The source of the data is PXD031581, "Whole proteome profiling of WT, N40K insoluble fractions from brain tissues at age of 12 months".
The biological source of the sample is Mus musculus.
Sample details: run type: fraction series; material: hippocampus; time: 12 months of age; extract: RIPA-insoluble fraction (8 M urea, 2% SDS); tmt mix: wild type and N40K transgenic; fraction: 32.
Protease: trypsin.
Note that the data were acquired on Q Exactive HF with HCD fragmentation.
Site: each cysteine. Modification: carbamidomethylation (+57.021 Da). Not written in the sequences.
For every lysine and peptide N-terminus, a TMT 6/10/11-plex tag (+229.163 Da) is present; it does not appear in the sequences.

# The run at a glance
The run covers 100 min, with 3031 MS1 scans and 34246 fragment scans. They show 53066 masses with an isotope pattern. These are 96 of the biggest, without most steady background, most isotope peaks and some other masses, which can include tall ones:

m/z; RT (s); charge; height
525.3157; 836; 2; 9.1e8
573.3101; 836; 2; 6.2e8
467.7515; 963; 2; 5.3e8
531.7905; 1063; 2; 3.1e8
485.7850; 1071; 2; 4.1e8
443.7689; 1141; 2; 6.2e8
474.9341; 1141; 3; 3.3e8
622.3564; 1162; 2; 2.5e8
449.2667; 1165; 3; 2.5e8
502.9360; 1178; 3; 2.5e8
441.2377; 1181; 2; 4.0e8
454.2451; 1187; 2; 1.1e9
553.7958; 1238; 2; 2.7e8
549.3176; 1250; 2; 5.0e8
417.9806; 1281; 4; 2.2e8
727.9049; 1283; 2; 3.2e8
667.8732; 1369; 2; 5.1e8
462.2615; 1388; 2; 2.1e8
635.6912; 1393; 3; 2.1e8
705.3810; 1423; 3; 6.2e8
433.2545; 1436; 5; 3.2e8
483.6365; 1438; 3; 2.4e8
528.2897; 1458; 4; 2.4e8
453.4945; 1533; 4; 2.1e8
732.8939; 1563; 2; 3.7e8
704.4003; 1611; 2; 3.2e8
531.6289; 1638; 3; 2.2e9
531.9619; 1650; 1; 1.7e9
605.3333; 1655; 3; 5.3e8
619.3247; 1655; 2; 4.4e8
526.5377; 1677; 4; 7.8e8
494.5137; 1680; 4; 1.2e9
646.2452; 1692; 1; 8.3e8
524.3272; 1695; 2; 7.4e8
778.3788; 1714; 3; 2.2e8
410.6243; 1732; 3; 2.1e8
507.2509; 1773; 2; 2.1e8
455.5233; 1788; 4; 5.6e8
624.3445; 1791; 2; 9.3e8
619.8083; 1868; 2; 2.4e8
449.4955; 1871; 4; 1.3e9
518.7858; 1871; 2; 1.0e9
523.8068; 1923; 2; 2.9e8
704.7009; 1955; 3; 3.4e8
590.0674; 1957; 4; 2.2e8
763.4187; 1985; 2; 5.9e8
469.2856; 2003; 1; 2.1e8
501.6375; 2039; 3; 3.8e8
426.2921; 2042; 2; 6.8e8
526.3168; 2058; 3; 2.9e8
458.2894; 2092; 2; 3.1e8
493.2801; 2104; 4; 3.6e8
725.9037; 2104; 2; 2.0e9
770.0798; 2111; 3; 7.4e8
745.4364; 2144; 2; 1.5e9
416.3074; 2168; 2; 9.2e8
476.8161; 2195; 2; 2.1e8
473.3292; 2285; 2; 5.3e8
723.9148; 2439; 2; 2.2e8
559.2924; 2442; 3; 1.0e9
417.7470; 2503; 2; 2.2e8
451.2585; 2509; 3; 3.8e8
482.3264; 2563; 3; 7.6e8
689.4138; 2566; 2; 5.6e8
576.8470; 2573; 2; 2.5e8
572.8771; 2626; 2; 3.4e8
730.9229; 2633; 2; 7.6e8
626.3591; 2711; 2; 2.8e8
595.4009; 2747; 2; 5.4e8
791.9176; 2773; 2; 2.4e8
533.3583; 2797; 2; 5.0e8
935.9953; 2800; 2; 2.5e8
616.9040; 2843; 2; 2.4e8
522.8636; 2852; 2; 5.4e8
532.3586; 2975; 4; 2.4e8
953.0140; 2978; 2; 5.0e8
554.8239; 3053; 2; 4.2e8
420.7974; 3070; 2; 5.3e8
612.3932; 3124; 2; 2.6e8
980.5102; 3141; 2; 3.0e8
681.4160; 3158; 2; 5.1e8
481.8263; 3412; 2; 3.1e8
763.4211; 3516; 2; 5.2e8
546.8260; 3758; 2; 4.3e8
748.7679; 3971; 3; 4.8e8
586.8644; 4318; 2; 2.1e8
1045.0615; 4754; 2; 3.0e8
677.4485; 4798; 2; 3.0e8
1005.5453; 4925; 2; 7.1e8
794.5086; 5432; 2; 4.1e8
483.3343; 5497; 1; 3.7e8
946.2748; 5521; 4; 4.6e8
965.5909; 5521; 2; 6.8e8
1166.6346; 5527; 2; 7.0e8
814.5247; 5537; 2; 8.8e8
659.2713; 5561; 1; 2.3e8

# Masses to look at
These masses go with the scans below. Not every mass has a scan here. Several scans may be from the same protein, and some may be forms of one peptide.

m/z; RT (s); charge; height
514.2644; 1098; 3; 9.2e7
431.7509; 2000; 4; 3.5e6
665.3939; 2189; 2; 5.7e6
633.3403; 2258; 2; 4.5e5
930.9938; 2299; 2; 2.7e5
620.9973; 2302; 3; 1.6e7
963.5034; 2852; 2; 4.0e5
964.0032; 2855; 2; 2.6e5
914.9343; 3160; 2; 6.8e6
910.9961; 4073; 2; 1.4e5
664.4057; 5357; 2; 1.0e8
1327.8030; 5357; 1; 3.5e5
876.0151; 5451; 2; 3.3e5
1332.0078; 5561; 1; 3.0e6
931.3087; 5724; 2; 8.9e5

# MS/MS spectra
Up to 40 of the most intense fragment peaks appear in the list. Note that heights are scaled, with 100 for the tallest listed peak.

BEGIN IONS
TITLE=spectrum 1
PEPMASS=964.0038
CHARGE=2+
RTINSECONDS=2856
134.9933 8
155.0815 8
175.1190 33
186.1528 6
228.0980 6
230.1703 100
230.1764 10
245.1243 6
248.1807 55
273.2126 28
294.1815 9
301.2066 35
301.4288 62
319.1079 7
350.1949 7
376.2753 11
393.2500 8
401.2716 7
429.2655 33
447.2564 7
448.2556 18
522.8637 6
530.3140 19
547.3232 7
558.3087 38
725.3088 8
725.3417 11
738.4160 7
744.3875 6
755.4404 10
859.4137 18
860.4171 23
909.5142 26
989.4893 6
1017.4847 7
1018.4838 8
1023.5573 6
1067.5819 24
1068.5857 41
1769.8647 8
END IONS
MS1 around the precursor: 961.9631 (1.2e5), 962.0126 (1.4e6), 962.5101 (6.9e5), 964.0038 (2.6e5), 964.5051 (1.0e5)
Peak assignments: {"175.1190": "y1", "755.4404": "y7", "909.5142": "y9", "1067.5819": "y11", "301.2066": "b1", "429.2655": "b2", "558.3087": "b3", "744.3875": "b4", "859.4137": "b5", "1017.4847": "b7", "245.1243": "y2-NH3", "738.4160": "y7-NH3", "273.2126": "a1", "401.2716": "a2", "530.3140": "a3", "989.4893": "a7", "294.1815": "PPV internal", "393.2500": "PPVV internal", "448.2556": "PGPPV internal", "547.3232": "PGPPVV internal", "230.1703": "tag ion", "860.4171": "b5 13C", "1018.4838": "b7 13C", "1068.5857": "y11 13C"}
Leading candidate: AQEWDGTPGPPVVTSR picked at isotope +1 (0.99)
Protein: Neuronal tyrosine-phosphorylated phosphoinositide-3-kinase adapter 2 (Nyap2, Q8BM65)

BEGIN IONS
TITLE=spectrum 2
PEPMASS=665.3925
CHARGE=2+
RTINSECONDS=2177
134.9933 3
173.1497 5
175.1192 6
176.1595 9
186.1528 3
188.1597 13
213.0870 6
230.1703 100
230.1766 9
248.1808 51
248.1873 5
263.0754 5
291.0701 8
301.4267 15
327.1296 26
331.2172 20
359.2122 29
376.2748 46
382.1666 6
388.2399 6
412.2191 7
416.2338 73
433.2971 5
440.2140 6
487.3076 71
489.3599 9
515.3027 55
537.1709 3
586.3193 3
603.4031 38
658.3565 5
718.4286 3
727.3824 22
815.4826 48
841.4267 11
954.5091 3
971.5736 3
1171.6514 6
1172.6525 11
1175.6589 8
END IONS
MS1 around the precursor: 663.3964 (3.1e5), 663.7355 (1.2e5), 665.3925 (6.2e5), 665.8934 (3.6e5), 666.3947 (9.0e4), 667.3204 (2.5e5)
Peak assignments: {"376.2748": "y1", "489.3599": "y2", "603.4031": "y3", "718.4286": "y4", "815.4826": "y5", "971.5736": "y7", "359.2122": "b1", "416.2338": "b2", "515.3027": "b3", "727.3824": "b5", "841.4267": "b6", "954.5091": "b7", "331.2172": "a1", "388.2399": "a2", "487.3076": "a3", "213.0870": "PD internal", "327.1296": "PDN internal", "440.2140": "PDNI internal", "230.1703": "tag ion"}
Leading candidate: EGVPDNIK (0.99)
Protein: Dedicator of cytokinesis protein 4 (Dock4, P59764)

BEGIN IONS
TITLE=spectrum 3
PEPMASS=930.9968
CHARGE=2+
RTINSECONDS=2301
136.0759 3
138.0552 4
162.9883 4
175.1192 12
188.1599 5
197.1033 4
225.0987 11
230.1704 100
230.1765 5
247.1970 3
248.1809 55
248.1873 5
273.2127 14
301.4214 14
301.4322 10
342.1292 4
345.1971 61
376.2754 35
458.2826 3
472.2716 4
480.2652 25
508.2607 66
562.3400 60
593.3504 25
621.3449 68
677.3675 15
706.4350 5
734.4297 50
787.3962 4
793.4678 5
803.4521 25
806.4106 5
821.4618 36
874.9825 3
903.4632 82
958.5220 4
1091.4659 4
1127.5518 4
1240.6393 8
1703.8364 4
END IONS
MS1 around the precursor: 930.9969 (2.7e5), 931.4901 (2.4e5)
Peak assignments: {"376.2754": "y1", "562.3400": "y3", "677.3675": "y4", "806.4106": "y5", "903.4632": "y6", "1127.5518": "y8", "1240.6393": "y9", "345.1971": "b1", "508.2607": "b2", "621.3449": "b3", "734.4297": "b4", "821.4618": "b5", "958.5220": "b6", "803.4521": "b5-H2O", "480.2652": "a2", "593.3504": "a3", "706.4350": "a4", "793.4678": "a5", "197.1033": "SH-CO internal", "225.0987": "SH internal", "342.1292": "PED internal", "136.0759": "imm(Y)", "230.1704": "tag ion"}
Leading candidate: DYILSHPEDGEK (0.99)
Protein: Dedicator of cytokinesis protein 4 (Dock4, P59764)

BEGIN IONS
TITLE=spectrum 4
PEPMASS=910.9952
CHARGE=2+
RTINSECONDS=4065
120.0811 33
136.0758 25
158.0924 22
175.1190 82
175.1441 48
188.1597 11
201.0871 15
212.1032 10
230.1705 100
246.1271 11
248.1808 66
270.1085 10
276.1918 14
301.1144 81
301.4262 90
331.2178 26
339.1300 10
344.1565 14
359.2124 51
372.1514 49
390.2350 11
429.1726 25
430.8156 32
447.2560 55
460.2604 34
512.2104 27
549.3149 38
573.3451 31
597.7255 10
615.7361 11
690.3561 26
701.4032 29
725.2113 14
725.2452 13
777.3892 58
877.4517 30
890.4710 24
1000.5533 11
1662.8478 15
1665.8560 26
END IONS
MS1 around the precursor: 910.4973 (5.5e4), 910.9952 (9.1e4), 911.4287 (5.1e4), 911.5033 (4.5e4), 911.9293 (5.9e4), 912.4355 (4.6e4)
Peak assignments: {"175.1190": "y1", "549.3149": "y5", "877.4517": "y9", "359.2124": "b1", "460.2604": "b2", "573.3451": "b3", "701.4032": "b4", "1000.5533": "b7", "158.0924": "y1-NH3", "331.2178": "a1", "120.0811": "imm(F)", "230.1705": "tag ion"}
Leading candidate: ETLQLEGAAEAGFVR picked at isotope +1 (0.99)
Protein: DNA mismatch repair protein Msh2 (Msh2, P43247)

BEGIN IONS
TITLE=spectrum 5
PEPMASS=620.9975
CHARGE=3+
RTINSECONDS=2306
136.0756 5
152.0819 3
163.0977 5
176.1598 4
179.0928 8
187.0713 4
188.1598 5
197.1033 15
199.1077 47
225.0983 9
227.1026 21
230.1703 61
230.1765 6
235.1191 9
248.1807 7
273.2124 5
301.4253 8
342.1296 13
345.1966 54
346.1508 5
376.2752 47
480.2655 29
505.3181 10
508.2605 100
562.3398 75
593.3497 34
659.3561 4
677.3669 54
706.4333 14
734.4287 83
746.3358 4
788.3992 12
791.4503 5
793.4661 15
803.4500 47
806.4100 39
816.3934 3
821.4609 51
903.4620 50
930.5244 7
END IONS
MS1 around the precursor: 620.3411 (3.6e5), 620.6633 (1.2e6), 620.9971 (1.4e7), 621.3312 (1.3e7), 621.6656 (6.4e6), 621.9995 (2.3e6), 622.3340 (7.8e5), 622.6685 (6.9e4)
The same neutral mass as scan 3, in a different charge state and at about the same time. Recurring here: that scan's b2, b4, b5, y1, y3, y4, y5 and y6.
Peak assignments: {"376.2752": "y1", "505.3181": "y2", "562.3398": "y3", "677.3669": "y4", "806.4100": "y5", "903.4620": "y6", "345.1966": "b1", "508.2605": "b2", "734.4287": "b4", "821.4609": "b5", "659.3561": "y4-H2O", "788.3992": "y5-H2O", "803.4500": "b5-H2O", "480.2655": "a2", "593.3497": "a3", "706.4333": "a4", "793.4661": "a5", "187.0713": "GE internal", "197.1033": "SH-CO internal", "199.1077": "PE-CO internal", "225.0983": "SH internal", "227.1026": "PE internal", "235.1191": "HP internal", "342.1296": "PED internal", "136.0756": "imm(Y)", "230.1703": "tag ion"}
Leading candidate: DYILSHPEDGEK (0.99)
Protein: Dedicator of cytokinesis protein 4 (Dock4, P59764)

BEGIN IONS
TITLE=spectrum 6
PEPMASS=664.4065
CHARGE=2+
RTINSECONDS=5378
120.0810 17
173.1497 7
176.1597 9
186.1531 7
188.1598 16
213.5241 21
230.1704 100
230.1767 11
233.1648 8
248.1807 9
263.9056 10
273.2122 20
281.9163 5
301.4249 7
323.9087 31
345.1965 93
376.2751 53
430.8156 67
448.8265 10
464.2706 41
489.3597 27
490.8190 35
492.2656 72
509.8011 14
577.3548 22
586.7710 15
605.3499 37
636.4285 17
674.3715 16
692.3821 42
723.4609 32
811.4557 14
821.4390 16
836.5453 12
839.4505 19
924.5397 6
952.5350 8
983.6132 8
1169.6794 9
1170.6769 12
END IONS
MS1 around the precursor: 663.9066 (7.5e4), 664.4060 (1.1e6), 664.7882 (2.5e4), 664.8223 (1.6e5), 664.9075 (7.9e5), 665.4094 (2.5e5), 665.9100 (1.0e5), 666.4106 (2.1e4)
Peak assignments: {"376.2751": "y1", "489.3597": "y2", "636.4285": "y3", "723.4609": "y4", "836.5453": "y5", "983.6132": "y6", "345.1965": "b1", "492.2656": "b2", "605.3499": "b3", "692.3821": "b4", "839.4505": "b5", "952.5350": "b6", "674.3715": "b4-H2O", "821.4390": "b5-H2O", "464.2706": "a2", "577.3548": "a3", "811.4557": "a5", "924.5397": "a6", "120.0810": "imm(F)", "230.1704": "tag ion"}
Leading candidate: DFISFIK (0.99)
Protein: Glutamate receptor ionotropic, NMDA 2A (Grin2a, P35436)

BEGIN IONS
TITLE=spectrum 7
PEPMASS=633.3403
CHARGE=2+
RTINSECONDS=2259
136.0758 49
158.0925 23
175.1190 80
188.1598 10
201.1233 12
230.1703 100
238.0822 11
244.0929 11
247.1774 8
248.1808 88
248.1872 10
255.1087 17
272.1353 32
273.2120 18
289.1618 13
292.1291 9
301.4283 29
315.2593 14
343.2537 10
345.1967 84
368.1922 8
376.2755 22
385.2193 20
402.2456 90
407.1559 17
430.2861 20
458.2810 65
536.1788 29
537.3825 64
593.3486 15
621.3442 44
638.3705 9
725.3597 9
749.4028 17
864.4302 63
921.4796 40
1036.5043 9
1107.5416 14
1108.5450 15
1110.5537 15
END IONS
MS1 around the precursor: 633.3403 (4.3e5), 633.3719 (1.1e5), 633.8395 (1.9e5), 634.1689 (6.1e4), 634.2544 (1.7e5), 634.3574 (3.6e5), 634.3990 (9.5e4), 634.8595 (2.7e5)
Peak assignments: {"175.1190": "y1", "289.1618": "y2", "402.2456": "y3", "921.4796": "y7", "345.1967": "b1", "458.2810": "b2", "621.3442": "b3", "749.4028": "b4", "864.4302": "b5", "158.0925": "y1-NH3", "272.1353": "y2-NH3", "385.2193": "y3-NH3", "430.2861": "a2", "593.3486": "a3", "244.0929": "QD internal", "292.1291": "YQ internal", "407.1559": "YQD internal", "136.0758": "imm(Y)", "230.1703": "tag ion"}
Leading candidate: DIYQDLNR (0.99)
Protein: DNA mismatch repair protein Msh2 (Msh2, P43247)

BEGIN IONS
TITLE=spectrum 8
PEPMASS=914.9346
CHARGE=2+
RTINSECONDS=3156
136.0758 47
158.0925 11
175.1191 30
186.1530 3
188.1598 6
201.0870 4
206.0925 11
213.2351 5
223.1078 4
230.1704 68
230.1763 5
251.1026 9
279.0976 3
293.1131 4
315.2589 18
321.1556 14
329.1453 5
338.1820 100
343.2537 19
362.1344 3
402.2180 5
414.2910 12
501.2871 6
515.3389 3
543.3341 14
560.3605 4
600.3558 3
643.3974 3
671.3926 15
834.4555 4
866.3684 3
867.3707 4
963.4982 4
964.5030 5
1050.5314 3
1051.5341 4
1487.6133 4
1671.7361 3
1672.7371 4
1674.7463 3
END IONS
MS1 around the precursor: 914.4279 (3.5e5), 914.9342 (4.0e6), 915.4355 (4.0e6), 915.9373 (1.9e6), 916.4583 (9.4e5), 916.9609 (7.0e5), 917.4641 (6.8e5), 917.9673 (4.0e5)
Peak assignments: {"175.1191": "y1", "338.1820": "y2", "866.3684": "y6", "343.2537": "b1", "414.2910": "b2", "543.3341": "b3", "671.3926": "b4", "834.4555": "b5", "963.4982": "b6", "1050.5314": "b7", "158.0925": "y1-NH3", "321.1556": "y2-NH3", "315.2589": "a1", "515.3389": "a3", "643.3974": "a4", "201.0870": "AE internal", "223.1078": "SY-CO internal", "251.1026": "SY internal", "279.0976": "YD internal", "293.1131": "YE internal", "329.1453": "AEQ internal", "136.0758": "imm(Y)", "230.1704": "tag ion"}
Leading candidate: IAEQYESYYDYR (0.99)
Protein: Dedicator of cytokinesis protein 4 (Dock4, P59764)

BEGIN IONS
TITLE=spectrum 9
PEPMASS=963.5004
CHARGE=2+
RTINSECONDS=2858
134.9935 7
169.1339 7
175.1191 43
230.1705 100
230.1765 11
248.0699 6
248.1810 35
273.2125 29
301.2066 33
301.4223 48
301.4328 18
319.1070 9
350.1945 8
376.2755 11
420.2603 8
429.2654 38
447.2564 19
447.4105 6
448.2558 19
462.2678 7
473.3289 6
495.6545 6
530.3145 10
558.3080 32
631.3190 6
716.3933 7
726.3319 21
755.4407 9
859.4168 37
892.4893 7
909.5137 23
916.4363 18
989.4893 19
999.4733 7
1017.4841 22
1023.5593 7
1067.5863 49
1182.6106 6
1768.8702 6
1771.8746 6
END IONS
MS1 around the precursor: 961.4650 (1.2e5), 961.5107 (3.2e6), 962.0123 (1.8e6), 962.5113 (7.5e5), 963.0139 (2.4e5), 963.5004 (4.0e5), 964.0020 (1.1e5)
Peak assignments: {"175.1191": "y1", "462.2678": "y4", "755.4407": "y7", "909.5137": "y9", "1067.5863": "y11", "1182.6106": "y12", "301.2066": "b1", "429.2654": "b2", "558.3080": "b3", "859.4168": "b5", "916.4363": "b6", "1017.4841": "b7", "892.4893": "y9-NH3", "999.4733": "b7-H2O", "273.2125": "a1", "530.3145": "a3", "989.4893": "a7", "448.2558": "PGPPV internal", "230.1705": "tag ion"}
Leading candidate: AQEWDGTPGPPVVTSR (0.99)
Protein: Neuronal tyrosine-phosphorylated phosphoinositide-3-kinase adapter 2 (Nyap2, Q8BM65)

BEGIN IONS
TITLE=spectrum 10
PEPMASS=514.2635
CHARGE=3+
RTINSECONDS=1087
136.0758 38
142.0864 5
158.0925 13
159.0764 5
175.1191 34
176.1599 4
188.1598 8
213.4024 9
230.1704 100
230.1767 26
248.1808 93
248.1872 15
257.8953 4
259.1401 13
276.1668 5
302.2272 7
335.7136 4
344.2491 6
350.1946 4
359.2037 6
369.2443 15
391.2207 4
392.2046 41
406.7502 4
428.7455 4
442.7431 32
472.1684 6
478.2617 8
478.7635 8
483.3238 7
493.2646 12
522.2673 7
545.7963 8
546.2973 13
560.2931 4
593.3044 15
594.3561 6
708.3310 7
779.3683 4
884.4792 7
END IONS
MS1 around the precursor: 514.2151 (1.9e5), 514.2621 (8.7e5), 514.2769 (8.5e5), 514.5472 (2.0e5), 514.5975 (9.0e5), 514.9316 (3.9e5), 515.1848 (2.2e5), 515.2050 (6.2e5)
Peak assignments: {"175.1191": "y1", "276.1668": "y2", "483.3238": "b2", "884.4792": "b6", "442.7431": "b6²⁺", "478.2617": "b7²⁺", "158.0925": "y1-NH3", "259.1401": "y2-NH3", "359.2037": "y3-CH4SO", "522.2673": "y4-CH4SO", "593.3044": "y5-CH4SO", "708.3310": "y6-CH4SO", "779.3683": "y7-CH4SO", "594.3561": "b3-NH3", "136.0758": "imm(Y)", "230.1704": "tag ion", "478.7635": "b7²⁺ 13C"}
Leading candidate: RPQSADAYM(+15.99)TR (0.99)
Protein: WD repeat-containing protein 47 (Wdr47, Q8CGF6)

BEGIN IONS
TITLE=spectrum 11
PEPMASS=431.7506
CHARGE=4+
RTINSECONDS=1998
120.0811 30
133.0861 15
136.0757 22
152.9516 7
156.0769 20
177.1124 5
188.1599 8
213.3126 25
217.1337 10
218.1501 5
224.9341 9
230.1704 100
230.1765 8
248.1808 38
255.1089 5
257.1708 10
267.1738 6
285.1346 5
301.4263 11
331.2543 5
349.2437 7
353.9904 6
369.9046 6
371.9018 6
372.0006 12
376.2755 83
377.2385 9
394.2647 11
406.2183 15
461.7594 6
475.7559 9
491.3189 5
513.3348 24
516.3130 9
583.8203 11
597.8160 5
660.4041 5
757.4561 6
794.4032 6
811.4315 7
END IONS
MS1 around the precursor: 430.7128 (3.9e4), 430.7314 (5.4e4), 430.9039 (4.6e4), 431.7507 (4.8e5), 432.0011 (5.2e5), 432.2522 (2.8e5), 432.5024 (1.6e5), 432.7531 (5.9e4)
Peak assignments: {"376.2755": "y1", "513.3348": "y2", "257.1708": "y2²⁺", "660.4041": "y3", "757.4561": "y4", "377.2385": "b1", "267.1738": "b2²⁺", "811.4315": "b4", "406.2183": "b4²⁺", "516.3130": "b2-NH3", "794.4032": "b4-NH3", "475.7559": "b5-NH3²⁺", "597.8160": "b7-NH3²⁺", "349.2437": "a1", "285.1346": "FH internal", "120.0811": "imm(F)", "136.0757": "imm(Y)", "230.1704": "tag ion"}
Leading candidate: FRYDRPFHK (0.99)
Protein: Dedicator of cytokinesis protein 4 (Dock4, P59764) (or a close relative)

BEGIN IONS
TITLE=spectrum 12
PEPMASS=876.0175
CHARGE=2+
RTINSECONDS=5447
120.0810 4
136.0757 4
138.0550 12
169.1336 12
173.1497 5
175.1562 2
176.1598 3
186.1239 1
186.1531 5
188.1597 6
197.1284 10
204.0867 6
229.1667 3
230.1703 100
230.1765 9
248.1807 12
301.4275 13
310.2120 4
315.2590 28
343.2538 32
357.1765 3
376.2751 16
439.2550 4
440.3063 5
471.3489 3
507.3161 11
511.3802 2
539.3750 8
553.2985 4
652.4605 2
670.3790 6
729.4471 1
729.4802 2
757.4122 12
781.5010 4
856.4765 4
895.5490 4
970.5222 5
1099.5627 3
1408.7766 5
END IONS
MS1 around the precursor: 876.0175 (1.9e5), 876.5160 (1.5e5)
Peak assignments: {"376.2751": "y1", "507.3161": "y2", "670.3790": "y3", "757.4122": "y4", "856.4765": "y5", "970.5222": "y6", "1099.5627": "y7", "1408.7766": "y10", "343.2538": "b1", "440.3063": "b2", "539.3750": "b3", "652.4605": "b4", "781.5010": "b5", "895.5490": "b6", "315.2590": "a1", "511.3802": "a3", "169.1336": "PV-CO internal", "197.1284": "PV internal", "310.2120": "PVL internal", "357.1765": "LEN internal", "439.2550": "PVLE internal", "553.2985": "PVLEN internal", "136.0757": "imm(Y)", "230.1703": "tag ion"}
Leading candidate: LPVLENVSYMK (0.99)
Protein: Neuronal tyrosine-phosphorylated phosphoinositide-3-kinase adapter 2 (Nyap2, Q8BM65)

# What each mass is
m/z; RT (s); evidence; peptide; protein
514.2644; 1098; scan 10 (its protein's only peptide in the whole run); RPQSADAYM(+15.99)TR; Wdr47 (rests on one peptide)
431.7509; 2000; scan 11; FRYDRPFHK; Dock4 (or a close relative)
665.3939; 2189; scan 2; EGVPDNIK; Dock4
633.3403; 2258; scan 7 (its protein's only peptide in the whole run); DIYQDLNR; Msh2 (rests on one peptide)
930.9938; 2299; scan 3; DYILSHPEDGEK; Dock4
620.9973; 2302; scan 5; DYILSHPEDGEK; Dock4
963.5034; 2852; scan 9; AQEWDGTPGPPVVTSR; Nyap2
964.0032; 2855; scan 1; AQEWDGTPGPPVVTSR picked at isotope +1; Nyap2
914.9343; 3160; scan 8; IAEQYESYYDYR; Dock4
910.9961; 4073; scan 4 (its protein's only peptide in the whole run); ETLQLEGAAEAGFVR picked at isotope +1; Msh2 (rests on one peptide)
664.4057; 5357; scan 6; DFISFIK; Grin2a
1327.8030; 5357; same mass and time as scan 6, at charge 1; DFISFIK; Grin2a
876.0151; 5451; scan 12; LPVLENVSYMK; Nyap2
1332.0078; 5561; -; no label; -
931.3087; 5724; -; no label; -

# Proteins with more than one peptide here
- Scans 1, 9 and 12: 2 peptides of Neuronal tyrosine-phosphorylated phosphoinositide-3-kinase adapter 2 (Nyap2, Q8BM65). These scans cover residues 395-405 and 606-621 of its 682 residues.
- Scans 2, 3, 5, 8 and 11: 4 peptides of Dedicator of cytokinesis protein 4 (Dock4, P59764). These scans cover residues 1288-1299, 1407-1414, 1425-1433 and 1537-1548 of its 1978 residues. 1 of the peptides could also come from a close relative.
- Scans 4 and 7: 2 peptides of DNA mismatch repair protein Msh2 (Msh2, P43247). These scans cover residues 7-21 and 236-243 of its 935 residues.